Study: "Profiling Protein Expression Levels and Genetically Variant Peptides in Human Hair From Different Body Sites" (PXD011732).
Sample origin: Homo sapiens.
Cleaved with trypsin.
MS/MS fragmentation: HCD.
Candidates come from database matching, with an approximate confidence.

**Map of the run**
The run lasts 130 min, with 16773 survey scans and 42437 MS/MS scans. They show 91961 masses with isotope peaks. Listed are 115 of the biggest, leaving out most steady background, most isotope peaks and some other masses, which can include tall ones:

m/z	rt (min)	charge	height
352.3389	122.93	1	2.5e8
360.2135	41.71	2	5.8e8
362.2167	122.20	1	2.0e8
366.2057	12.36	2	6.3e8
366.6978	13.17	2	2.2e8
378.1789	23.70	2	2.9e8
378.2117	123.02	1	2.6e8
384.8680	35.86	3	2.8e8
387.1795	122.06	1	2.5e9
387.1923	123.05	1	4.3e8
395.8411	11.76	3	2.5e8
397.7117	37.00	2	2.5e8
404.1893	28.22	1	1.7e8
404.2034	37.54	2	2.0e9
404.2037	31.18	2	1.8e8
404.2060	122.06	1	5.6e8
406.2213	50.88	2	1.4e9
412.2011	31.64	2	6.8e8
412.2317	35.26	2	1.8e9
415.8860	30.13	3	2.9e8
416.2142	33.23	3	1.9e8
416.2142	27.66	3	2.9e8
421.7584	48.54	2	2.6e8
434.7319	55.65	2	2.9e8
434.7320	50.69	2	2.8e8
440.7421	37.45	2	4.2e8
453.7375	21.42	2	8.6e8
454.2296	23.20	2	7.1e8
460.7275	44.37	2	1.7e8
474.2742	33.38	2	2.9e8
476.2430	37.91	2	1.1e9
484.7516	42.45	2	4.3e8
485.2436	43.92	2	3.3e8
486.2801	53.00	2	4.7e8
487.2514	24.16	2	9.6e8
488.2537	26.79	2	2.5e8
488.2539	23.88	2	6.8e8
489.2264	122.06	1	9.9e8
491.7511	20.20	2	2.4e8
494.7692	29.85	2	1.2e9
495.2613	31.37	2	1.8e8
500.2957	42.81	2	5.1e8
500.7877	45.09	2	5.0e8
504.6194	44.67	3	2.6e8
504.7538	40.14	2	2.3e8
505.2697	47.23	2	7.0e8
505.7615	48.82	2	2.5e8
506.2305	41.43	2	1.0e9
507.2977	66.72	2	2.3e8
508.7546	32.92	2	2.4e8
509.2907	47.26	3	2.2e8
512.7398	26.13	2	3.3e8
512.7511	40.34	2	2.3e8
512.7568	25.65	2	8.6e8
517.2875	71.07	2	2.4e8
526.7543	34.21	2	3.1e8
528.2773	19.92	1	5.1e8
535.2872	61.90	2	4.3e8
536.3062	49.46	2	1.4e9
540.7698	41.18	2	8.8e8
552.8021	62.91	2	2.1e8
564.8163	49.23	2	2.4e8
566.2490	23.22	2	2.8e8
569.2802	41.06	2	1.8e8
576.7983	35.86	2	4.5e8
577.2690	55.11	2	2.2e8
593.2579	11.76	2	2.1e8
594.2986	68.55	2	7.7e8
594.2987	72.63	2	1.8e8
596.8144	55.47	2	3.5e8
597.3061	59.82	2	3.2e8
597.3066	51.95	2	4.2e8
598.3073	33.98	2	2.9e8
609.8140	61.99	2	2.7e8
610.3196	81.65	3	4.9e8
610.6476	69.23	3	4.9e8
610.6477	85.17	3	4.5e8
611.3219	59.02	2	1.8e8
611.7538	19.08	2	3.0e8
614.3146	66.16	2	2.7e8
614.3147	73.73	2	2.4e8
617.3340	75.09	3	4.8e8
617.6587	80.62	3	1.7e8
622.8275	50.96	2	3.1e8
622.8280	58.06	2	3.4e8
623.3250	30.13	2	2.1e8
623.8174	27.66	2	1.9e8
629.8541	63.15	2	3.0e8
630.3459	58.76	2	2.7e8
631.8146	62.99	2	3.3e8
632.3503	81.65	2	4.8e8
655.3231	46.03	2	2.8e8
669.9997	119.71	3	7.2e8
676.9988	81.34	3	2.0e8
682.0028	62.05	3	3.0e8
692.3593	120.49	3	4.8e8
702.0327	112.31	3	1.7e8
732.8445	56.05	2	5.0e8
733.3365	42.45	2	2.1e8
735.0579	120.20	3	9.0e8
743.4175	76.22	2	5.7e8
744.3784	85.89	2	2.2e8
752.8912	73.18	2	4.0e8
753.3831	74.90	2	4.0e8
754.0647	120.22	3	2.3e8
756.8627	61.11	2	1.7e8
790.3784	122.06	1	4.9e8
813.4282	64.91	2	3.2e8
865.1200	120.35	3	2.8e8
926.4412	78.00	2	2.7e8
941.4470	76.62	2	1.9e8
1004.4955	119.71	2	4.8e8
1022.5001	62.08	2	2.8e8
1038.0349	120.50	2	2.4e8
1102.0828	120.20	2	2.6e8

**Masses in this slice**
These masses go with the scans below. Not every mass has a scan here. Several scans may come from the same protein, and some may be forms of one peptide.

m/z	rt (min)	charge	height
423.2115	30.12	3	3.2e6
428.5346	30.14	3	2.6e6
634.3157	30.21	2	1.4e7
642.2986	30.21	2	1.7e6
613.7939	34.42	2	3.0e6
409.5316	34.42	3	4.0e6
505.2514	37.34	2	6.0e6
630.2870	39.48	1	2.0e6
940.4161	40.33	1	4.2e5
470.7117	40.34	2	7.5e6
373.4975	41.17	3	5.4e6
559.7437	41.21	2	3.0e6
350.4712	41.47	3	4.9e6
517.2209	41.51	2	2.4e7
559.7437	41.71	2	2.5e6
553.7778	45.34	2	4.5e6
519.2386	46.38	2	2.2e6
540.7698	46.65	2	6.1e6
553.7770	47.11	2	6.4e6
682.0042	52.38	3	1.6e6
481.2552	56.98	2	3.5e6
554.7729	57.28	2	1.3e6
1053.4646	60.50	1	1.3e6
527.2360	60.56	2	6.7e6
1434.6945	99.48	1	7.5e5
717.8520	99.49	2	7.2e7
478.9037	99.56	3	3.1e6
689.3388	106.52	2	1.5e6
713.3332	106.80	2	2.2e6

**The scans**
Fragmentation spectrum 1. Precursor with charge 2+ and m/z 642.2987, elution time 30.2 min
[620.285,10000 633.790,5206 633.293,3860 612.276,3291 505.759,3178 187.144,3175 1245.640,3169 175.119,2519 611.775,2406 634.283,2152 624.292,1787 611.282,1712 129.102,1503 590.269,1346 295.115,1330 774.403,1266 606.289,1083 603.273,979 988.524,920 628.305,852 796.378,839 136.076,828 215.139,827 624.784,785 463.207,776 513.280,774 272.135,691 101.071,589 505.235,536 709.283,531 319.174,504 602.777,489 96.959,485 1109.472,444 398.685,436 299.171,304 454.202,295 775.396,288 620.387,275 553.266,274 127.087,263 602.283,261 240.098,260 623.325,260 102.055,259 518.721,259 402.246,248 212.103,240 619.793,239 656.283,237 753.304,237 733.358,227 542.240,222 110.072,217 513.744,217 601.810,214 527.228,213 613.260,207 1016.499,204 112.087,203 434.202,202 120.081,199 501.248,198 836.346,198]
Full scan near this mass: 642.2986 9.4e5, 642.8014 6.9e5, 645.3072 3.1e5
What each peak is: none made
Best candidate: unidentified

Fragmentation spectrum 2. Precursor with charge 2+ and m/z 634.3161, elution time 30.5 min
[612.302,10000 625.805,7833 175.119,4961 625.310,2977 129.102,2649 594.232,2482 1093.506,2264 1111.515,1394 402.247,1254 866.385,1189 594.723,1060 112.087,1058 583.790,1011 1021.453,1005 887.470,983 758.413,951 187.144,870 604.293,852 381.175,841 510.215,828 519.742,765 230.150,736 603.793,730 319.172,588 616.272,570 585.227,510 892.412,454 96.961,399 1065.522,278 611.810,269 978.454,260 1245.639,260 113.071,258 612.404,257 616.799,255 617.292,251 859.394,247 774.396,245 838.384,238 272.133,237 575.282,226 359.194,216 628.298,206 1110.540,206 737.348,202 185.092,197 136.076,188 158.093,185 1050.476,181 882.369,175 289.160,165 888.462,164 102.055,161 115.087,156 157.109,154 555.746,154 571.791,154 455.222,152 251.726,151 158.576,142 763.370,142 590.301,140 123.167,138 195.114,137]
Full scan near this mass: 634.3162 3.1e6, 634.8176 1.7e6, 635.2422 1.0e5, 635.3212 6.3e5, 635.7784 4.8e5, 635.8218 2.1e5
What each peak is:
m/z 175.119: y1 +R
m/z 289.160: y2 +N
m/z 402.247: y3 +L
m/z 758.413: y6 +INE
m/z 887.470: y7 +E
m/z 519.742: y8++ +E[Cation:Na]
m/z 583.790: y9++ +K
m/z 230.150: b2 +TK
m/z 381.175: b3 +E[Cation:Na]
m/z 510.215: b4 +E
m/z 737.348: b6 +IN
m/z 866.385: b7 +E
m/z 1093.506: b9 +LN
m/z 157.109: y1-H2O
m/z 158.093: y1-NH3
m/z 272.133: y2-NH3
m/z 628.298: y5-NH3
m/z 1021.453: y8-NH3
m/z 575.282: y9-NH3++
m/z 1065.522: a9
m/z 625.310: p-H2O++
m/z 625.805: p-NH3++
m/z 102.055: imm(E)
m/z 112.087: imm(R-NH3)
Best candidate: TKEEINELNR with a sodium ion in place of a proton (+21.982 Da) (unlocalised)
Match confidence: very likely, 90%
Could also be: -
Source protein: Keratin, type II cuticular Hb6 (KRT86, O43790) (or a close relative)

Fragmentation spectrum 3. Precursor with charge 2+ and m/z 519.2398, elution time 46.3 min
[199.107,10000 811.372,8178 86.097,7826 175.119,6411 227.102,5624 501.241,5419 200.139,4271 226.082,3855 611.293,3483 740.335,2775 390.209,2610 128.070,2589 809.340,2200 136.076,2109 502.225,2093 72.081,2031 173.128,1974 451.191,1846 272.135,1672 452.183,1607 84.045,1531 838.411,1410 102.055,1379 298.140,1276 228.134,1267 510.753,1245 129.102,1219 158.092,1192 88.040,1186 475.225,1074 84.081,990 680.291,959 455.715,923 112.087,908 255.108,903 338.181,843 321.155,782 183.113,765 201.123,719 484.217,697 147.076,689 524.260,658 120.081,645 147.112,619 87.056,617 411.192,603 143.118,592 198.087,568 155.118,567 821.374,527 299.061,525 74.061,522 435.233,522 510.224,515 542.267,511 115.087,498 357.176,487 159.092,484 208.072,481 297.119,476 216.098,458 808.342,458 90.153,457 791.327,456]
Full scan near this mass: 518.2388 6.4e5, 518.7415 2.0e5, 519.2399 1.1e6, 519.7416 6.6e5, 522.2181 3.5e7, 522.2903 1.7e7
What each peak is:
m/z 175.119: y1 +R
m/z 338.181: y2 +Y
m/z 524.260: y3 +W
m/z 611.293: y4 +S
m/z 740.335: y5 +E
m/z 811.372: y6 +A
m/z 227.102: b2 +[Delta:H(2)C(2)]-AE
m/z 298.140: b3 +A
m/z 158.092: y1-NH3
m/z 321.155: y2-NH3
m/z 199.107: a2
m/z 84.045: imm(E-H2O)
m/z 102.055: imm(E)
m/z 112.087: imm(R-NH3)
m/z 136.076: imm(Y)
m/z 159.092: imm(W)
Best candidate: [Delta:H(2)C(2)]-AEAESWYR
Match confidence: likely, 80%
Could also be: -
Source protein: Keratin, type II cuticular Hb6 (KRT86, O43790) (or a close relative), if the peptide is right

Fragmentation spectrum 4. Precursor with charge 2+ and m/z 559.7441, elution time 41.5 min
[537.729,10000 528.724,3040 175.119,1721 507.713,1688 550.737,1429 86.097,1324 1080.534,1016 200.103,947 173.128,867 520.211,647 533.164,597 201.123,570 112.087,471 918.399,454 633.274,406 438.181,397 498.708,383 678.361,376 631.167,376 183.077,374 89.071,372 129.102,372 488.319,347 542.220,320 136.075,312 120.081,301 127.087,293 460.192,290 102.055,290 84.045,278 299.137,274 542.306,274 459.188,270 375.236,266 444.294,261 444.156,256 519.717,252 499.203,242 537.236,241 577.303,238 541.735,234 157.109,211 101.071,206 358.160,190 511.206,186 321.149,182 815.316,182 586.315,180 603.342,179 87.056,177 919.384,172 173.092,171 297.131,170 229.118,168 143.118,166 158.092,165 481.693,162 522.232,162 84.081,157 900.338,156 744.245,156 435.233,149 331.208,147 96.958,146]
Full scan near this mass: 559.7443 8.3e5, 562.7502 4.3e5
What each peak is:
m/z 175.119: y1 +R
m/z 375.236: y3 +VT
m/z 488.319: y4 +I
m/z 603.342: y5 +D
m/z 919.384: y7 +YD[Cation:Ca]
m/z 460.192: y7++
m/z 200.103: b2 +AQ
m/z 631.167: b5 +YD[Cation:Ca]D
m/z 744.245: b6 +I
m/z 157.109: y1-H2O
m/z 158.092: y1-NH3
m/z 586.315: y5-NH3
m/z 183.077: b2-NH3
m/z 550.737: p-H2O++
m/z 84.045: imm(Q-NH3)
m/z 86.097: imm(L/I)
m/z 101.071: imm(Q)
m/z 112.087: imm(R-NH3)
m/z 136.075: imm(Y)
Best candidate: AQYDDIVTR with a calcium ion in place of two protons (+37.947 Da); the site is not settled
Match confidence: very likely, 90%
Could also be: -
Source protein: Keratin, type II cuticular Hb6 (KRT86, O43790) (or a close relative)

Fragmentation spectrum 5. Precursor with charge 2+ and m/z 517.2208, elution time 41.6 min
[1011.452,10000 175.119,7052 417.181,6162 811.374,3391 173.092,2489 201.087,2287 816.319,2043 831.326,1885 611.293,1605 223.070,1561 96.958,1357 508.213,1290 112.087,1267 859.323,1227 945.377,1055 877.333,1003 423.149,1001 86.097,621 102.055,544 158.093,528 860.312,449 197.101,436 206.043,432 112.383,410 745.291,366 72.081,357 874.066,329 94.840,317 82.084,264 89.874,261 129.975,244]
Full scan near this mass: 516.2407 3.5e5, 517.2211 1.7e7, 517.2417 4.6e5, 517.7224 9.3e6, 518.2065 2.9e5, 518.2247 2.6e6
What each peak is:
m/z 175.119: y1 +R
m/z 611.293: y4 +SWY
m/z 811.374: y6 +AE
m/z 223.070: b2 +AE[Cation:Na]
m/z 423.149: b4 +AE
m/z 859.323: b7 +SWY
m/z 158.093: y1-NH3
m/z 945.377: y7-NH3
m/z 831.326: a7
m/z 508.213: p-H2O++
m/z 102.055: imm(E)
m/z 112.087: imm(R-NH3)
Best candidate: AEAESWYR + a sodium ion in place of a proton (+21.982 Da) (site open)
Match confidence: long shot, 30%
Could also be: -
Source protein: Keratin, type II cuticular Hb6 (KRT86, O43790) (or a close relative), if the peptide is right

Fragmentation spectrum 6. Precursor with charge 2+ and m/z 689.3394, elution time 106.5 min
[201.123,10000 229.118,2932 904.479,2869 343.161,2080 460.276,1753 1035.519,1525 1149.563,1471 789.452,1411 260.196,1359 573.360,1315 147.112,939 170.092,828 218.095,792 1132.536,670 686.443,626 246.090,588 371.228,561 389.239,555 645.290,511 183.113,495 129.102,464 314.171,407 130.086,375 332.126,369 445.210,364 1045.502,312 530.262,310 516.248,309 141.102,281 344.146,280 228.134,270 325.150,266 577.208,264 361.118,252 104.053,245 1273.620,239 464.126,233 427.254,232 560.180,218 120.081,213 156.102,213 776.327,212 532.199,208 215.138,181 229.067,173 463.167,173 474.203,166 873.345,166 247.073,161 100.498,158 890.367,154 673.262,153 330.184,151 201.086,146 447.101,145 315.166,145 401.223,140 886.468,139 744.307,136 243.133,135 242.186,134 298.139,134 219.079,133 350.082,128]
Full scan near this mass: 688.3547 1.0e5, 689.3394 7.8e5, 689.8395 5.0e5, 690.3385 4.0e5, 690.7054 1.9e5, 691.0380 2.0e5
What each peak is:
m/z 147.112: y1 +K
m/z 260.196: y2 +I
m/z 389.239: y3 +E
m/z 460.276: y4 +A
m/z 573.360: y5 +I
m/z 686.443: y6 +I
m/z 789.452: y7 +C
m/z 904.479: y8 +D
m/z 1035.519: y9 +M
m/z 1149.563: y10 +N
m/z 229.118: b2 +DL
m/z 343.161: b3 +N
m/z 474.203: b4 +M
m/z 129.102: y1-H2O
m/z 130.086: y1-NH3
m/z 242.186: y2-H2O
m/z 371.228: y3-H2O
m/z 886.468: y8-H2O
m/z 1132.536: y10-NH3
m/z 325.150: b3-H2O
m/z 201.123: a2
m/z 315.166: a3
m/z 201.086: internal AE
m/z 215.138: internal EI-CO
m/z 218.095: internal NM-CO
m/z 219.079: internal MD-CO
m/z 228.134: internal LN
m/z 243.133: internal EI
m/z 246.090: internal NM
m/z 247.073: internal MD
m/z 314.171: internal IAE
m/z 330.184: internal CII
m/z 332.126: internal DCI
m/z 350.082: internal MDC
m/z 361.118: internal NMD
m/z 401.223: internal CIIA
m/z 427.254: internal IIAE
m/z 445.210: internal DCII
m/z 463.167: internal MDCI
m/z 464.126: internal NMDC
m/z 104.053: imm(M)
Best candidate: DLNMDCIIAEIK
Match confidence: near certain, 99%
Could also be: -
Source protein: Keratin, type II cuticular Hb6 (KRT86, O43790) (or a close relative)

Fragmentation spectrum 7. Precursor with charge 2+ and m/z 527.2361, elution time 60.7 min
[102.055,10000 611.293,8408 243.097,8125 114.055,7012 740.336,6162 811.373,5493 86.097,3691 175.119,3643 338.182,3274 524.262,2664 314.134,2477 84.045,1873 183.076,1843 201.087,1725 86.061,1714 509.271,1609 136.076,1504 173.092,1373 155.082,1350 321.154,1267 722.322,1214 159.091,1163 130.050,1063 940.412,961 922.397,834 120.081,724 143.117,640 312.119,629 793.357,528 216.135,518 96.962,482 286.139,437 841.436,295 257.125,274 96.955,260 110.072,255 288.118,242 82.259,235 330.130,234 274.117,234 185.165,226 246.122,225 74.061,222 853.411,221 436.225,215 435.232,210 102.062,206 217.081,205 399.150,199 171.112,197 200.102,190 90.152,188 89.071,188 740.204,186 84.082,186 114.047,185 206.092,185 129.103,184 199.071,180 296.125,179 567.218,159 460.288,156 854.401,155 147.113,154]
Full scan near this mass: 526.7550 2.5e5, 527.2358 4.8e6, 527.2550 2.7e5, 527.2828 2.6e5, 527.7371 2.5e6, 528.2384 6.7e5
What each peak is:
m/z 175.119: y1 +R
m/z 338.182: y2 +Y
m/z 524.262: y3 +W
m/z 611.293: y4 +S
m/z 740.336: y5 +E
m/z 811.373: y6 +A
m/z 940.412: y7 +E
m/z 114.055: b1 +[Acetyl]-A
m/z 243.097: b2 +E
m/z 314.134: b3 +A
m/z 321.154: y2-NH3
m/z 722.322: y5-H2O
m/z 793.357: y6-H2O
m/z 922.397: y7-H2O
m/z 296.125: b3-H2O
m/z 86.061: a1
m/z 286.139: a3
m/z 173.092: internal EA-CO
m/z 183.076: internal EA-H2O
m/z 199.071: internal ES-H2O
m/z 201.087: internal EA
m/z 217.081: internal ES
m/z 246.122: internal SW-CO
m/z 274.117: internal SW
m/z 288.118: internal AES
m/z 312.119: internal EAE-H2O
m/z 330.130: internal EAE
m/z 84.045: imm(E-H2O)
m/z 102.055: imm(E)
m/z 136.076: imm(Y)
m/z 159.091: imm(W)
Best candidate: [Acetyl]-AEAESWYR
Match confidence: very likely, 85%
Could also be: -
Source protein: Keratin, type II cuticular Hb6 (KRT86, O43790) (or a close relative)

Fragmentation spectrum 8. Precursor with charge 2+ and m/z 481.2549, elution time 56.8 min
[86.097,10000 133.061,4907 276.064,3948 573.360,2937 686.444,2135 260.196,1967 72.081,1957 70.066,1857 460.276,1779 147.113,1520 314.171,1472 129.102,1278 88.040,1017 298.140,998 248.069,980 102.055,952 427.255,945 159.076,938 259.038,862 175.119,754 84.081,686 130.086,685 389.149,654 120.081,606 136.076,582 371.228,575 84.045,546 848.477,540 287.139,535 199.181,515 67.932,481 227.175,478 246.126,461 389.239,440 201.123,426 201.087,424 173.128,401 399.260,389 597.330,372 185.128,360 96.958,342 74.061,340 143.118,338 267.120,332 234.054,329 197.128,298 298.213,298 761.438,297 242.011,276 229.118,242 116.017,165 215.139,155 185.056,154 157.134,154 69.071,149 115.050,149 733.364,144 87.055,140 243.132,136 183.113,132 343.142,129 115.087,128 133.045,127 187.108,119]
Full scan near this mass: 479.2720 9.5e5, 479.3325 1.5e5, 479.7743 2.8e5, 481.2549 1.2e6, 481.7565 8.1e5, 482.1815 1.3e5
Relative to scan 6, this peptide measures about 416.17 Da lighter. Shared peaks include scan 6's y1, y2, y3, y4, y5 and y6.
What each peak is:
m/z 147.113: y1 +K
m/z 260.196: y2 +I
m/z 389.239: y3 +E
m/z 460.276: y4 +A
m/z 573.360: y5 +I
m/z 686.444: y6 +I
m/z 276.064: b2 +DC[Carbamidomethyl]
m/z 389.149: b3 +I
m/z 129.102: y1-H2O
m/z 130.086: y1-NH3
m/z 371.228: y3-H2O
m/z 88.040: a1
m/z 248.069: a2
m/z 157.134: internal IA-CO
m/z 185.128: internal IA
m/z 199.181: internal II-CO
m/z 201.087: internal AE
m/z 215.139: internal EI-CO
m/z 227.175: internal II
m/z 243.132: internal EI
m/z 298.213: internal IIA
m/z 314.171: internal IAE
m/z 427.255: internal IIAE
m/z 84.045: imm(E-H2O)
m/z 84.081: imm(K-NH3)
m/z 86.097: imm(L/I)
m/z 102.055: imm(E)
Best candidate: DC[Carbamidomethyl]IIAEIK
Match confidence: near certain, 99%
Could also be: -
Source protein: Keratin, type II cuticular Hb6 (KRT86, O43790) (or a close relative)

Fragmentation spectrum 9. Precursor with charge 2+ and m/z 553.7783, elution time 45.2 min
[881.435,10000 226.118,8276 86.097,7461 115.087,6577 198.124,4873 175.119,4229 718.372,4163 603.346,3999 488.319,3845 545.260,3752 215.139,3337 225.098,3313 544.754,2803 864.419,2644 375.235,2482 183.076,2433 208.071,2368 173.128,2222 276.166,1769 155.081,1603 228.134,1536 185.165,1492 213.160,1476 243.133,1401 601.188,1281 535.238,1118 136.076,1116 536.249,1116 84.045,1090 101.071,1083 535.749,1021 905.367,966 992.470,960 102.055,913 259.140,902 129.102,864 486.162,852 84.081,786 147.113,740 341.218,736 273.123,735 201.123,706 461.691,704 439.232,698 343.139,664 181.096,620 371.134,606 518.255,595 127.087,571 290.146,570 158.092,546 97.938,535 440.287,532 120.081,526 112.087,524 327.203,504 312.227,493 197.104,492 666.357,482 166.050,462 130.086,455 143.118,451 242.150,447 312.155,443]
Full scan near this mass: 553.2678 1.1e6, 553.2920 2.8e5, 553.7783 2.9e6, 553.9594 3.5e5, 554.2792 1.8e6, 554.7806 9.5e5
Against scan 4, this peptide measures about 11.93 Da lighter. The peaks in common include that scan's y1, y3, y4 and y5.
What each peak is:
m/z 175.119: y1 +R
m/z 276.166: y2 +T
m/z 375.235: y3 +V
m/z 488.319: y4 +I
m/z 603.346: y5 +D
m/z 718.372: y6 +D
m/z 881.435: y7 +Y
m/z 226.118: b2 +[Delta:H(2)C(2)]-AQ
m/z 158.092: y1-NH3
m/z 259.140: y2-NH3
m/z 992.470: y8-NH3
m/z 198.124: a2
m/z 545.260: p-NH3++
m/z 173.128: internal VT-CO
m/z 185.165: internal IV-CO
m/z 201.123: internal VT
m/z 213.160: internal IV
m/z 84.045: imm(Q-NH3)
m/z 86.097: imm(L/I)
m/z 101.071: imm(Q)
m/z 112.087: imm(R-NH3)
m/z 136.076: imm(Y)
Best candidate: [Delta:H(2)C(2)]-AQYDDIVTR
Match confidence: very likely, 90%
Could also be: -
Source protein: Keratin, type II cuticular Hb6 (KRT86, O43790) (or a close relative)

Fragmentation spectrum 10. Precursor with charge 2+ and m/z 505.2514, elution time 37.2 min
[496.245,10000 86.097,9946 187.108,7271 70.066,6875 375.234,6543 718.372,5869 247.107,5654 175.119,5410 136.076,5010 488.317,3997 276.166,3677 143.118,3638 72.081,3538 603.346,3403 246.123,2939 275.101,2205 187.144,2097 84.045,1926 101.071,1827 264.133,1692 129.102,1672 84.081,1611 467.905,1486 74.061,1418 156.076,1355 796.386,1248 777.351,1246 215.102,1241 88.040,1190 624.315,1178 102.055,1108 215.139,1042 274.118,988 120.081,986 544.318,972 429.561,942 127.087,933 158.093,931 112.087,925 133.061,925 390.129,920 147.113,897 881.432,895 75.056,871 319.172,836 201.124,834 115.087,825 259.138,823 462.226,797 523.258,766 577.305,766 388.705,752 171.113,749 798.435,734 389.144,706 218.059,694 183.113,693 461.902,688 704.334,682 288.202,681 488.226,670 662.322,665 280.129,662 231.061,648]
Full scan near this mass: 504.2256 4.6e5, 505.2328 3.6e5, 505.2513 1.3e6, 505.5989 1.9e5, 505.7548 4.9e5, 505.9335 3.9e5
Relative to scan 9, the neutral mass is about 97.05 Da lighter. Shared peaks include that scan's y1, y2, y3, y4, y5, y6 and y7.
What each peak is:
m/z 175.119: y1 +R
m/z 276.166: y2 +T
m/z 375.234: y3 +V
m/z 488.317: y4 +I
m/z 603.346: y5 +D
m/z 718.372: y6 +D
m/z 881.432: y7 +Y
m/z 158.093: y1-NH3
m/z 259.138: y2-NH3
m/z 274.118: b2-H2O
m/z 275.101: b2-NH3
m/z 389.144: b3-H2O
m/z 390.129: b3-NH3
m/z 101.071: a1
m/z 264.133: a2
m/z 496.245: p-H2O++
m/z 183.113: internal VT-H2O
m/z 201.124: internal VT
m/z 231.061: internal DD
m/z 72.081: imm(V)
m/z 74.061: imm(T)
m/z 84.045: imm(Q-NH3)
m/z 86.097: imm(L/I)
m/z 88.040: imm(D)
m/z 112.087: imm(R-NH3)
m/z 136.076: imm(Y)
Best candidate: QYDDIVTR
Match confidence: near certain, 99%
Could also be: -
Source protein: Keratin, type II cuticular Hb6 (KRT86, O43790) (or a close relative)

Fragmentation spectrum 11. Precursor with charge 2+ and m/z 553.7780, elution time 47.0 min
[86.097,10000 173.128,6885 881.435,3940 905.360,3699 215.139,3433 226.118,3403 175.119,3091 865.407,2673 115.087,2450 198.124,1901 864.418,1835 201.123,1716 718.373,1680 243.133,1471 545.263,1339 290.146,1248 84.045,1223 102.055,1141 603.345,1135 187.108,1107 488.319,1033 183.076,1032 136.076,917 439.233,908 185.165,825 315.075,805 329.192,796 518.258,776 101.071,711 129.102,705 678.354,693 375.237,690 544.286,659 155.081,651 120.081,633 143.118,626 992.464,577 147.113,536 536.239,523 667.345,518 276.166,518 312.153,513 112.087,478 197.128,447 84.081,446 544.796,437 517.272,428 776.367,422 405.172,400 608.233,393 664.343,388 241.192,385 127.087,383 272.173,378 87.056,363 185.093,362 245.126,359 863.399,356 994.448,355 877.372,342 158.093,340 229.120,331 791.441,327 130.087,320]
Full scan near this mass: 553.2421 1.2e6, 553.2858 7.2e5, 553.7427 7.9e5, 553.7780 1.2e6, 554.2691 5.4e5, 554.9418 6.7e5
Same precursor as scan 9, but 2 min later. Recurring here: that scan's b2, y1, y2, y3, y4, y5, y6 and y7.
What each peak is:
m/z 175.119: y1 +R
m/z 276.166: y2 +T
m/z 375.237: y3 +V
m/z 488.319: y4 +I
m/z 603.345: y5 +D
m/z 718.373: y6 +D
m/z 881.435: y7 +Y
m/z 226.118: b2 +[Delta:H(2)C(2)]-AQ
m/z 158.093: y1-NH3
m/z 992.464: y8-NH3
m/z 198.124: a2
m/z 545.263: p-NH3++
m/z 173.128: internal VT-CO
m/z 201.123: internal VT
m/z 229.120: internal DI
m/z 84.045: imm(Q-NH3)
m/z 86.097: imm(L/I)
m/z 101.071: imm(Q)
m/z 112.087: imm(R-NH3)
m/z 136.076: imm(Y)
Best candidate: [Delta:H(2)C(2)]-AQYDDIVTR
Match confidence: very likely, 85%
Could also be: -
Source protein: Keratin, type II cuticular Hb6 (KRT86, O43790) (or a close relative)

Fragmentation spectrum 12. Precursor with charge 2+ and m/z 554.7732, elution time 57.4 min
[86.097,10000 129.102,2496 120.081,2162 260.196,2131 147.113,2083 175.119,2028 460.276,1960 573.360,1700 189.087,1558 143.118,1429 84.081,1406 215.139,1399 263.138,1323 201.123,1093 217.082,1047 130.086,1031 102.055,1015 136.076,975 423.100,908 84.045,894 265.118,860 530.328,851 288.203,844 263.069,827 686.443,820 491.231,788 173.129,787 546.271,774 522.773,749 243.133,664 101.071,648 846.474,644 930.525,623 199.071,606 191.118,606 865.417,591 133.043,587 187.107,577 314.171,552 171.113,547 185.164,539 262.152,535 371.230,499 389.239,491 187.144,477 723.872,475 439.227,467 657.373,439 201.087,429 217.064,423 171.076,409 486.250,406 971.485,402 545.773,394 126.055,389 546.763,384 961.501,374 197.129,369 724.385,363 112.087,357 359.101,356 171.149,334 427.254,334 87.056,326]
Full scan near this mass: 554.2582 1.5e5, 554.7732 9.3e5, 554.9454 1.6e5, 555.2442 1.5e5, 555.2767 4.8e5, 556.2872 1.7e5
Against scan 8, this peptide measures about 147.04 Da heavier. Recurring here: scan 8's y1, y2, y3, y4, y5 and y6. Shifted by that mass: that scan's b2 to 423.100 (b3 here).
What each peak is:
m/z 147.113: y1 +K
m/z 260.196: y2 +I
m/z 389.239: y3 +E
m/z 460.276: y4 +A
m/z 573.360: y5 +I
m/z 686.443: y6 +I
m/z 846.474: y7 +C[Carbamidomethyl]
m/z 961.501: y8 +D
m/z 263.069: b2 +M[Oxidation]D
m/z 423.100: b3 +C[Carbamidomethyl]
m/z 129.102: y1-H2O
m/z 130.086: y1-NH3
m/z 371.230: y3-H2O
m/z 199.071: b2-CH4SO
m/z 359.101: b3-CH4SO
m/z 522.773: p-CH4SO++
m/z 314.171: internal IAE
m/z 427.254: internal IIAE
m/z 84.045: imm(E-H2O)
m/z 84.081: imm(K-NH3)
m/z 86.097: imm(L/I)
m/z 102.055: imm(E)
m/z 133.043: imm(C(cam))
Best candidate: M[Oxidation]DC[Carbamidomethyl]IIAEIK
Match confidence: near certain, 99%
Could also be: -
Source protein: Keratin, type II cuticular Hb6 (KRT86, O43790) (or a close relative)

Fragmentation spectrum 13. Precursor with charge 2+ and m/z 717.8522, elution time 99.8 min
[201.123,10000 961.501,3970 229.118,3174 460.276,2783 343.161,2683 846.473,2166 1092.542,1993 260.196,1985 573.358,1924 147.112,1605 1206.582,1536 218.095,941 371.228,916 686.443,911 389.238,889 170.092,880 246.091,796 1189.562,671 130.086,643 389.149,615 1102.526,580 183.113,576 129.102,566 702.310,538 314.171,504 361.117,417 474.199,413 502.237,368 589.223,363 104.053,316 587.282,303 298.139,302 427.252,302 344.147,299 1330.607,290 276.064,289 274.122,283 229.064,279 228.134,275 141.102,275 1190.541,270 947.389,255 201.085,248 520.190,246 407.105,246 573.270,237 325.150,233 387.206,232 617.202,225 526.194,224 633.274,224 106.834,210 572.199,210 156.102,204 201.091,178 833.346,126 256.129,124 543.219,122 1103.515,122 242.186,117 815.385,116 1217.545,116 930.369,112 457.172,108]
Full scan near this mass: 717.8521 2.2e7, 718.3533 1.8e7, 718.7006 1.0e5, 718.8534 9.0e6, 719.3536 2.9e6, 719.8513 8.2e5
Against scan 6, the neutral mass is about 57.03 Da heavier. The peaks in common include that scan's b3, b4, y1, y2, y3, y4, y5 and y6. Shifted by that mass: that scan's y7 to 846.473, y8 to 961.501, y9 to 1092.542, y10 to 1206.582.
What each peak is:
m/z 147.112: y1 +K
m/z 260.196: y2 +I
m/z 389.238: y3 +E
m/z 460.276: y4 +A
m/z 573.358: y5 +I
m/z 686.443: y6 +I
m/z 846.473: y7 +C[Carbamidomethyl]
m/z 961.501: y8 +D
m/z 1092.542: y9 +M
m/z 1206.582: y10 +N
m/z 229.118: b2 +DL
m/z 343.161: b3 +N
m/z 474.199: b4 +M
m/z 589.223: b5 +D
m/z 129.102: y1-H2O
m/z 130.086: y1-NH3
m/z 242.186: y2-H2O
m/z 371.228: y3-H2O
m/z 1189.562: y10-NH3
m/z 325.150: b3-H2O
m/z 457.172: b4-NH3
m/z 572.199: b5-NH3
m/z 201.123: a2
m/z 201.085: internal AE
m/z 218.095: internal NM-CO
m/z 228.134: internal LN
m/z 246.091: internal NM
m/z 274.122: internal C[Carbamidomethyl]I
m/z 276.064: internal DC[Carbamidomethyl]
m/z 314.171: internal IAE
m/z 361.117: internal NMD
m/z 387.206: internal C[Carbamidomethyl]II
m/z 389.149: internal DC[Carbamidomethyl]I
m/z 407.105: internal MDC[Carbamidomethyl]
m/z 427.252: internal IIAE
m/z 520.190: internal MDC[Carbamidomethyl]I
m/z 104.053: imm(M)
Best candidate: DLNMDC[Carbamidomethyl]IIAEIK
Match confidence: near certain, 99%
Could also be: -
Source protein: Keratin, type II cuticular Hb6 (KRT86, O43790) (or a close relative)

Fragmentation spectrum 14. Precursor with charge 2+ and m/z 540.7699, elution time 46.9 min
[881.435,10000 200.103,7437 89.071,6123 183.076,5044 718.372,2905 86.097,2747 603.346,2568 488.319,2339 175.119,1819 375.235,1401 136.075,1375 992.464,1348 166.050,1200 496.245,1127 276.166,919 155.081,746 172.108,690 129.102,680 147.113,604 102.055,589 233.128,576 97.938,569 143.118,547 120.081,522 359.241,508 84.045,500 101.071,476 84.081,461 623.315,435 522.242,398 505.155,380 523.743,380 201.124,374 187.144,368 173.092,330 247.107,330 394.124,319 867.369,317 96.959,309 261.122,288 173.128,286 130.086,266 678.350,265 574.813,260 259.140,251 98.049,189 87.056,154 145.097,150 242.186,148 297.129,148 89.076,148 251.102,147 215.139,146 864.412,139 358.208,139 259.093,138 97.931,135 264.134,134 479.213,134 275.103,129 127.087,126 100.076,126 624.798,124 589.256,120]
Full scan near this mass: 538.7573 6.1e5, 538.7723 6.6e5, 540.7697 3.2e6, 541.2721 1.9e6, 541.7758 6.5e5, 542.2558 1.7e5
Against scan 11, the neutral mass is about 26.02 Da lighter. The peaks in common include that scan's y1, y2, y3, y4, y5, y6 and y7. Shifted by that mass: scan 11's b2 to 200.103.
What each peak is:
m/z 175.119: y1 +R
m/z 276.166: y2 +T
m/z 375.235: y3 +V
m/z 488.319: y4 +I
m/z 603.346: y5 +D
m/z 718.372: y6 +D
m/z 881.435: y7 +Y
m/z 200.103: b2 +AQ
m/z 259.140: y2-NH3
m/z 358.208: y3-NH3
m/z 864.412: y7-NH3
m/z 992.464: y8-NH3
m/z 496.245: y8-H2O++
m/z 183.076: b2-NH3
m/z 172.108: a2
m/z 173.128: internal VT-CO
m/z 201.124: internal VT
m/z 394.124: internal YDD
m/z 84.045: imm(Q-NH3)
m/z 86.097: imm(L/I)
m/z 101.071: imm(Q)
m/z 136.075: imm(Y)
Best candidate: AQYDDIVTR
Match confidence: near certain, 99%
Could also be: -
Source protein: Keratin, type II cuticular Hb6 (KRT86, O43790) (or a close relative)

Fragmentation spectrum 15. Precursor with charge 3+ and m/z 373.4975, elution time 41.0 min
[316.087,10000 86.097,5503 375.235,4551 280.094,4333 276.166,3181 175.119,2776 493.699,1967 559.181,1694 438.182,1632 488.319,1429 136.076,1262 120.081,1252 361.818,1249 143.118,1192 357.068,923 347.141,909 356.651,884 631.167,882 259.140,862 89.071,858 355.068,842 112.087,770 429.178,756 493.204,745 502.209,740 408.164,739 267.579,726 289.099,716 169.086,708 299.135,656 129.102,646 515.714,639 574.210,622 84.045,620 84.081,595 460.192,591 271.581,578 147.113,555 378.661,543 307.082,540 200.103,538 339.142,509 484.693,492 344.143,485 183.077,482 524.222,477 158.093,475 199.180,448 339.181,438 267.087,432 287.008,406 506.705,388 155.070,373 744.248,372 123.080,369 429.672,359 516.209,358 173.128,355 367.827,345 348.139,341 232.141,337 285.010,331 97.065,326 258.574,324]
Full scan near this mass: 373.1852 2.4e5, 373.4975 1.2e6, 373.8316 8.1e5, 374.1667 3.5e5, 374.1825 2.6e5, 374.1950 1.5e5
Same neutral mass as scan 4, in a different charge state. Shared peaks include scan 4's b2, b5, b6, y1, y3, y4 and y7++.
What each peak is:
m/z 175.119: y1 +R
m/z 276.166: y2 +T
m/z 375.235: y3 +V
m/z 488.319: y4 +I
m/z 378.661: y6++ +D[Cation:Ca]D
m/z 460.192: y7++ +Y
m/z 524.222: y8++ +Q
m/z 200.103: b2 +AQ
m/z 631.167: b5 +YD[Cation:Ca]D
m/z 744.248: b6 +I
m/z 158.093: y1-NH3
m/z 259.140: y2-NH3
m/z 515.714: y8-NH3++
m/z 183.077: b2-NH3
m/z 84.045: imm(Q-NH3)
m/z 86.097: imm(L/I)
m/z 112.087: imm(R-NH3)
m/z 136.076: imm(Y)
Best candidate: AQYDDIVTR plus a calcium ion in place of two protons (+37.947 Da), site not determined
Match confidence: very likely, 90%
Could also be: -
Source protein: Keratin, type II cuticular Hb6 (KRT86, O43790) (or a close relative)

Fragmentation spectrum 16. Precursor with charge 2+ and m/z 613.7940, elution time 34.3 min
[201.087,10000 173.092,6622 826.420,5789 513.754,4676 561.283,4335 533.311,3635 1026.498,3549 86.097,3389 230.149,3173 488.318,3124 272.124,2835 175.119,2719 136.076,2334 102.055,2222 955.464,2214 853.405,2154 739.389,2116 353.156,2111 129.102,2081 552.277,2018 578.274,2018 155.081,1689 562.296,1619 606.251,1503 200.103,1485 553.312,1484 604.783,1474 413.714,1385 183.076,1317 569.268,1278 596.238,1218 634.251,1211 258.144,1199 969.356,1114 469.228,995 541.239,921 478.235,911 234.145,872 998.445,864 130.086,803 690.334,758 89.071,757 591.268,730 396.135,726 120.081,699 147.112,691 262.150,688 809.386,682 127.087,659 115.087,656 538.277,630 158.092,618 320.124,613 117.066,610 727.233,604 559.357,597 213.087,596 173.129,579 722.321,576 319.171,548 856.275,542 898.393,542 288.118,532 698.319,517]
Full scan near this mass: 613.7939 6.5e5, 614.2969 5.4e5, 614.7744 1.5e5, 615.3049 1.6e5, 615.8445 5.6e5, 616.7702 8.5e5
What each peak is:
m/z 147.112: y1 +K
m/z 234.145: y2 +S
m/z 553.312: y4 +YR
m/z 739.389: y5 +W
m/z 826.420: y6 +S
m/z 413.714: y6++
m/z 955.464: y7 +E
m/z 478.235: y7++
m/z 1026.498: y8 +A
m/z 513.754: y8++
m/z 578.274: y9++ +E
m/z 201.087: b2 +AE
m/z 272.124: b3 +A
m/z 129.102: y1-H2O
m/z 130.086: y1-NH3
m/z 469.228: y7-H2O++
m/z 569.268: y9-H2O++
m/z 183.076: b2-H2O
m/z 173.092: a2
m/z 604.783: p-H2O++
m/z 288.118: internal AES
m/z 102.055: imm(E)
m/z 136.076: imm(Y)
Best candidate: AEAESWYRSK
Match confidence: near certain, 99%
Could also be: -
Source protein: Keratin, type II cuticular Hb6 (KRT86, O43790) (or a close relative)

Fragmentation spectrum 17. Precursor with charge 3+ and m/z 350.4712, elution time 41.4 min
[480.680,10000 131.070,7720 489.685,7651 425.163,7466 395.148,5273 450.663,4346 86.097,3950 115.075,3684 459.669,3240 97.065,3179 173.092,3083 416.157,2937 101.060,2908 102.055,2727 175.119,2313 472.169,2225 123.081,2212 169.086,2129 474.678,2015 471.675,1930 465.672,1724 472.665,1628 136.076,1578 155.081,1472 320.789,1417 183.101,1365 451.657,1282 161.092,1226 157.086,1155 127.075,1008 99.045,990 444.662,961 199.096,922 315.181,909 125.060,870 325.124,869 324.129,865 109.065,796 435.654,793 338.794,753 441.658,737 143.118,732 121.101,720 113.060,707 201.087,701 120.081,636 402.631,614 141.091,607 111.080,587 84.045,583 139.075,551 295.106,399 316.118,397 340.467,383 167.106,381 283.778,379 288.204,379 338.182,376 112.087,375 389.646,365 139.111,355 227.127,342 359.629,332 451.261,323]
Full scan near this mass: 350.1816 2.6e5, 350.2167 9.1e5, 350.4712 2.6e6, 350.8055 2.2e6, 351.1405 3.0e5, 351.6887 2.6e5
Relative to scan 16, this peptide measures about 177.18 Da lighter. Recurring here: that scan's b2. Shifted by that mass, divided by the ion's charge: that scan's y7++ to 389.646 (y5++ here), y8++ to 425.163 (y6++ here), y9++ to 489.685 (y7++ here).
What each peak is:
m/z 175.119: y1 +R
m/z 338.182: y2 +Y
m/z 389.646: y5++ +E[Cation:Ca]SW
m/z 425.163: y6++ +A
m/z 283.778: y6+++
m/z 489.685: y7++ +E
m/z 201.087: b2 +AE
m/z 416.157: y6-H2O++
m/z 480.680: y7-H2O++
m/z 173.092: a2
m/z 84.045: imm(E-H2O)
m/z 102.055: imm(E)
m/z 112.087: imm(R-NH3)
m/z 136.076: imm(Y)
Best candidate: AEAESWYR plus a calcium ion in place of two protons (+37.947 Da), site not determined
Match confidence: very likely, 85%
Could also be: -
Source protein: Keratin, type II cuticular Hb6 (KRT86, O43790) (or a close relative)

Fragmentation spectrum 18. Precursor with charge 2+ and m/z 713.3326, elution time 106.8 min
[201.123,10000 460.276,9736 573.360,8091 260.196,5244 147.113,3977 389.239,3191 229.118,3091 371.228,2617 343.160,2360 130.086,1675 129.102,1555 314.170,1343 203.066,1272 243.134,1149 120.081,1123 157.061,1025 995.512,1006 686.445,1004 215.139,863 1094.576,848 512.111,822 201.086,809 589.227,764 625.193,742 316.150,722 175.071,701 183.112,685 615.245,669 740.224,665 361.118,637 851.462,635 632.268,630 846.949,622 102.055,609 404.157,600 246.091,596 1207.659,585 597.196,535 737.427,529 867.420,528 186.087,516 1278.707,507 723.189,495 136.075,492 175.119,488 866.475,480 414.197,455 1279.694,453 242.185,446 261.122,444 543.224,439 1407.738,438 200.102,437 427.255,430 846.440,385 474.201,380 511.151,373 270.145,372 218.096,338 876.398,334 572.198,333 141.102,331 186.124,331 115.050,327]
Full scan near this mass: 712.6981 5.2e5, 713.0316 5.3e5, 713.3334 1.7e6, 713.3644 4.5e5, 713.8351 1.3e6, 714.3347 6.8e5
Relative to scan 13, the neutral mass is about 9.04 Da lighter. Recurring here: scan 13's b4, b5, y1, y2, y3, y4, y5 and y6.
What each peak is:
m/z 147.113: y1 +K
m/z 260.196: y2 +I
m/z 389.239: y3 +E
m/z 460.276: y4 +A
m/z 573.360: y5 +I
m/z 686.445: y6 +I
m/z 229.118: b2 +DL
m/z 343.160: b3 +N
m/z 474.201: b4 +M
m/z 589.227: b5 +D
m/z 740.224: b6 +C[Trioxidation]
m/z 129.102: y1-H2O
m/z 130.086: y1-NH3
m/z 242.185: y2-H2O
m/z 371.228: y3-H2O
m/z 572.198: b5-NH3
m/z 723.189: b6-NH3
m/z 201.123: a2
m/z 201.086: internal AE
m/z 215.139: internal EI-CO
m/z 218.096: internal NM-CO
m/z 243.134: internal EI
m/z 246.091: internal NM
m/z 314.170: internal IAE
m/z 361.118: internal NMD
m/z 427.255: internal IIAE
m/z 511.151: internal MDC[Trioxidation]I
m/z 512.111: internal NMDC[Trioxidation]
m/z 102.055: imm(E)
Best candidate: DLNMDC[Trioxidation]IIAEIK
Match confidence: very likely, 90%
Could also be: -
Source protein: Keratin, type II cuticular Hb6 (KRT86, O43790) (or a close relative)

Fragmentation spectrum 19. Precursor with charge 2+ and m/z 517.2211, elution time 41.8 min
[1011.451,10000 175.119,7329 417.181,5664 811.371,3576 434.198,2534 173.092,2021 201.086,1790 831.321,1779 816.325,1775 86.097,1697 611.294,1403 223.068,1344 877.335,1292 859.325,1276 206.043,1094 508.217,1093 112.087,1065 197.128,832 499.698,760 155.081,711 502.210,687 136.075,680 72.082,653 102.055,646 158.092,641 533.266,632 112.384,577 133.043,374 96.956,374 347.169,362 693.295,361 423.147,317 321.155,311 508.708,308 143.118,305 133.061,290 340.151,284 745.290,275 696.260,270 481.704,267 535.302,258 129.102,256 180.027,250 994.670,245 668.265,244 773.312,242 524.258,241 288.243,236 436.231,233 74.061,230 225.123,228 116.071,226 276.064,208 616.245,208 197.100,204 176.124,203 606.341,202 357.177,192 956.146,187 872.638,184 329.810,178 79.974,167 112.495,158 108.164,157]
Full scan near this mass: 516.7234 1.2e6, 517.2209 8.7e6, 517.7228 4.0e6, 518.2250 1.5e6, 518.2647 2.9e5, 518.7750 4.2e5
Compared with scan 7, this peptide measures about 20.03 Da lighter. The peaks in common include that scan's y1, y3, y4 and y6. Moved by the same mass: scan 7's b2 to 223.068.
What each peak is:
m/z 175.119: y1 +R
m/z 524.258: y3 +WY
m/z 611.294: y4 +S
m/z 811.371: y6 +AE
m/z 481.704: y7++ +E[Cation:Na]
m/z 223.068: b2 +AE[Cation:Na]
m/z 423.147: b4 +AE
m/z 696.260: b6 +SW
m/z 859.325: b7 +Y
m/z 158.092: y1-NH3
m/z 321.155: y2-NH3
m/z 668.265: a6
m/z 831.321: a7
m/z 508.217: p-H2O++
m/z 508.708: p-NH3++
m/z 102.055: imm(E)
m/z 112.087: imm(R-NH3)
m/z 136.075: imm(Y)
m/z 176.124: y1 13C
Best candidate: AEAESWYR, carrying a sodium ion in place of a proton (+21.982 Da) at an undetermined site
Match confidence: very likely, 90%
Could also be: -
Source protein: Keratin, type II cuticular Hb6 (KRT86, O43790) (or a close relative)

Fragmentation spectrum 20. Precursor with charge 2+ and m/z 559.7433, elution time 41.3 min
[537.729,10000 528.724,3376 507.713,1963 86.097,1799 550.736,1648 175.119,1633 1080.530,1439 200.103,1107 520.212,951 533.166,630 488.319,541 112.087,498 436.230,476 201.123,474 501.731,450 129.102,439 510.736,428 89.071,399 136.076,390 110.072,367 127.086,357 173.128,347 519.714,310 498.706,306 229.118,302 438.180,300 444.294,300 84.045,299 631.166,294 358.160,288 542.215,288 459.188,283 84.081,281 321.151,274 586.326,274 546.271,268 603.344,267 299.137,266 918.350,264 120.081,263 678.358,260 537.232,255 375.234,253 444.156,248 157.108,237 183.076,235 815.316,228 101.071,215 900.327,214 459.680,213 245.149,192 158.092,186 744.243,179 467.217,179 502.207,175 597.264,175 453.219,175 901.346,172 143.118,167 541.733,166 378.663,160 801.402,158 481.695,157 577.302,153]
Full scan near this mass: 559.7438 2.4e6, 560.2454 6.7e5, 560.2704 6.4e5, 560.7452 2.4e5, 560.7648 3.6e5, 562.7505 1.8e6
Same neutral mass as scan 15, in a different charge state and at about the same time. Recurring here: scan 15's b2, b5, b6, y1, y3, y4 and y6++.
What each peak is:
m/z 175.119: y1 +R
m/z 375.234: y3 +VT
m/z 488.319: y4 +I
m/z 603.344: y5 +D
m/z 378.663: y6++ +D[Cation:Ca]
m/z 200.103: b2 +AQ
m/z 631.166: b5 +YD[Cation:Ca]D
m/z 744.243: b6 +I
m/z 157.108: y1-H2O
m/z 158.092: y1-NH3
m/z 183.076: b2-NH3
m/z 550.736: p-H2O++
m/z 84.045: imm(Q-NH3)
m/z 86.097: imm(L/I)
m/z 101.071: imm(Q)
m/z 112.087: imm(R-NH3)
m/z 136.076: imm(Y)
Best candidate: AQYDDIVTR with a calcium ion in place of two protons (+37.947 Da); the site is not settled
Match confidence: very likely, 90%
Could also be: -
Source protein: Keratin, type II cuticular Hb6 (KRT86, O43790) (or a close relative)

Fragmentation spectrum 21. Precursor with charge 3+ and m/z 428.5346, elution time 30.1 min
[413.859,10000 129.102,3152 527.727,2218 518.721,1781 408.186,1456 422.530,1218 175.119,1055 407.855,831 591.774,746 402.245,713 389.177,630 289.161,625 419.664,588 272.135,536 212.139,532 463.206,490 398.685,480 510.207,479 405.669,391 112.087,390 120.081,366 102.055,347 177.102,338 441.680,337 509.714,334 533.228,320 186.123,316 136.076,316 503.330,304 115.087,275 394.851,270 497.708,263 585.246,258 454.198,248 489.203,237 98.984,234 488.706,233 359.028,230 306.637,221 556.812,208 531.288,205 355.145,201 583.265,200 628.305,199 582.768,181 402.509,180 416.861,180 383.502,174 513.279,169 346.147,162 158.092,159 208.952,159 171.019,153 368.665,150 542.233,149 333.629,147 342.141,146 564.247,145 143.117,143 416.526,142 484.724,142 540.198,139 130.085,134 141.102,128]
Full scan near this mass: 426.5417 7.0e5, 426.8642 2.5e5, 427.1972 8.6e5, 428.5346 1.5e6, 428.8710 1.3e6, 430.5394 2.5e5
Compared with scan 2, the neutral mass is about 15.96 Da heavier. Shared peaks include scan 2's y1, y2 and y3. Shifted by that mass, divided by the ion's charge: that scan's y8++ to 527.727, y9++ to 591.774.
What each peak is:
m/z 175.119: y1 +R
m/z 289.161: y2 +N
m/z 402.245: y3 +L
m/z 342.141: y5++ +NE[Cation:Ca]
m/z 398.685: y6++ +I
m/z 463.206: y7++ +E
m/z 527.727: y8++ +E
m/z 591.774: y9++ +K
m/z 394.851: y9+++
m/z 441.680: b7++
m/z 158.092: y1-NH3
m/z 272.135: y2-NH3
m/z 333.629: y5-NH3++
m/z 454.198: y7-H2O++
m/z 518.721: y8-H2O++
m/z 582.768: y9-H2O++
m/z 583.265: y9-NH3++
m/z 212.139: b2-H2O
m/z 422.530: p-H2O+++
m/z 102.055: imm(E)
m/z 112.087: imm(R-NH3)
Best candidate: TKEEINELNR and a calcium ion in place of two protons (+37.947 Da), position not fixed by the fragments
Match confidence: very likely, 90%
Could also be: -
Source protein: Keratin, type II cuticular Hb6 (KRT86, O43790) (or a close relative)

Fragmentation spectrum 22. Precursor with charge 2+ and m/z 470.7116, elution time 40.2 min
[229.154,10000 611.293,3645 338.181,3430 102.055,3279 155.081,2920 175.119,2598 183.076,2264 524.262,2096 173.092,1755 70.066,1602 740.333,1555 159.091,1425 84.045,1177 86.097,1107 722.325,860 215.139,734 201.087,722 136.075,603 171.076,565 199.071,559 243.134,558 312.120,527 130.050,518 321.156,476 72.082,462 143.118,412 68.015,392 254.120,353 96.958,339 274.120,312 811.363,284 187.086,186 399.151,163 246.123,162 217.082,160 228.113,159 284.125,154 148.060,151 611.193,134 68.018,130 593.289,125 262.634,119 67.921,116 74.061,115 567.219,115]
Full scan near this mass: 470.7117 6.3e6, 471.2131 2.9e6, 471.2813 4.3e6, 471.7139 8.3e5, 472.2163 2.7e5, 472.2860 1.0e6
Relative to scan 19, the neutral mass is about 93.02 Da lighter. Shared peaks include scan 19's y1, y3 and y4.
What each peak is:
m/z 175.119: y1 +R
m/z 338.181: y2 +Y
m/z 524.262: y3 +W
m/z 611.293: y4 +S
m/z 740.333: y5 +E
m/z 201.087: b2 +EA
m/z 321.156: y2-NH3
m/z 722.325: y5-H2O
m/z 183.076: b2-H2O
m/z 312.120: b3-H2O
m/z 399.151: b4-H2O
m/z 102.055: a1
m/z 173.092: a2
m/z 199.071: internal ES-H2O
m/z 217.082: internal ES
m/z 246.123: internal SW-CO
m/z 274.120: internal SW
m/z 84.045: imm(E-H2O)
m/z 136.075: imm(Y)
m/z 159.091: imm(W)
Best candidate: EAESWYR
Match confidence: near certain, 99%
Could also be: -
Source protein: Keratin, type II cuticular Hb6 (KRT86, O43790) (or a close relative)

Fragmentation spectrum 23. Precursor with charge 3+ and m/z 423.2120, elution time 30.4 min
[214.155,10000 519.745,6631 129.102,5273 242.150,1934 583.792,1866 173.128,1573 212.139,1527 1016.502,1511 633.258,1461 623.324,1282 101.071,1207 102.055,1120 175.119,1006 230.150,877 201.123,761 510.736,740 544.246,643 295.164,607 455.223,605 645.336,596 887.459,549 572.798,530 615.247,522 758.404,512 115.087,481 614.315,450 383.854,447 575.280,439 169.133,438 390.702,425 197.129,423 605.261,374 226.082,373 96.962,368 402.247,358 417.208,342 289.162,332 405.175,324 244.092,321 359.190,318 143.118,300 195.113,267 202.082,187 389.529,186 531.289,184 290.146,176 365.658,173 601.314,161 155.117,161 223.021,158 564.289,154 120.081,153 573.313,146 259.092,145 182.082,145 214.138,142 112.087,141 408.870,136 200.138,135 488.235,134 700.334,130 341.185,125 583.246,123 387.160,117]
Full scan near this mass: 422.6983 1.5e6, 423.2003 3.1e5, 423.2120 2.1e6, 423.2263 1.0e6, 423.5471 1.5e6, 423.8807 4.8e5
What each peak is: none made
Best candidate: not identified

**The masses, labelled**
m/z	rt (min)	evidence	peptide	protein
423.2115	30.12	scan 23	no label	-
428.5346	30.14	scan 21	TKEEINELNR plus a calcium ion in place of two protons (+37.947 Da), site not determined	KRT86 (or a close relative)
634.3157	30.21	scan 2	TKEEINELNR with a sodium ion in place of a proton (+21.982 Da); the site is not settled	KRT86 (or a close relative)
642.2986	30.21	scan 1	no label	-
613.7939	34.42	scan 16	AEAESWYRSK	KRT86 (or a close relative)
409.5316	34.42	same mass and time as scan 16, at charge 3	AEAESWYRSK	KRT86 (or a close relative)
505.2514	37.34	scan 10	QYDDIVTR	KRT86 (or a close relative)
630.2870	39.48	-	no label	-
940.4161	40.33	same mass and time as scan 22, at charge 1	EAESWYR	KRT86 (or a close relative)
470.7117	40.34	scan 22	EAESWYR	KRT86 (or a close relative)
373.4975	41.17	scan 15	AQYDDIVTR with a calcium ion in place of two protons (+37.947 Da); the site is not settled	KRT86 (or a close relative)
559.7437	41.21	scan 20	AQYDDIVTR plus a calcium ion in place of two protons (+37.947 Da), site not determined	KRT86 (or a close relative)
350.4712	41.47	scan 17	AEAESWYR with a calcium ion in place of two protons (+37.947 Da) (unlocalised)	KRT86 (or a close relative)
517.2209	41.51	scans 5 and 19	AEAESWYR + a sodium ion in place of a proton (+21.982 Da) (site open)	KRT86 (or a close relative)
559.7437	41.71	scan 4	AQYDDIVTR plus a calcium ion in place of two protons (+37.947 Da), site not determined	KRT86 (or a close relative)
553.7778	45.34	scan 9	[Delta:H(2)C(2)]-AQYDDIVTR	KRT86 (or a close relative)
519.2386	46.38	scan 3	[Delta:H(2)C(2)]-AEAESWYR (uncertain)	KRT86 (or a close relative), if the peptide is right
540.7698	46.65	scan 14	AQYDDIVTR	KRT86 (or a close relative)
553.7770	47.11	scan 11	[Delta:H(2)C(2)]-AQYDDIVTR	KRT86 (or a close relative)
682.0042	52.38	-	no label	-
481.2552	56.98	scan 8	DC[Carbamidomethyl]IIAEIK	KRT86 (or a close relative)
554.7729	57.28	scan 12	M[Oxidation]DC[Carbamidomethyl]IIAEIK	KRT86 (or a close relative)
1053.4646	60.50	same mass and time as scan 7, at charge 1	[Acetyl]-AEAESWYR	KRT86 (or a close relative)
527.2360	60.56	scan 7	[Acetyl]-AEAESWYR	KRT86 (or a close relative)
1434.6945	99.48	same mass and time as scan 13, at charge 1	DLNMDC[Carbamidomethyl]IIAEIK	KRT86 (or a close relative)
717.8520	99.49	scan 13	DLNMDC[Carbamidomethyl]IIAEIK	KRT86 (or a close relative)
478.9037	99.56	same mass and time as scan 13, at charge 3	DLNMDC[Carbamidomethyl]IIAEIK	KRT86 (or a close relative)
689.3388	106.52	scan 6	DLNMDCIIAEIK	KRT86 (or a close relative)
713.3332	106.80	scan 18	DLNMDC[Trioxidation]IIAEIK	KRT86 (or a close relative)

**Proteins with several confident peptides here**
- Scans 2, 4, 6, 7, 8, 9, 10, 11, 12, 13, 14, 15, 16, 17, 18, 19, 20, 21 and 22: 9 peptides of Keratin, type II cuticular Hb6 (KRT86, O43790). These scans cover residues 268-288, 291-300 and 318-327 of its 486 residues. Each could also come from a close relative. Scans 3 and 5 may belong here too.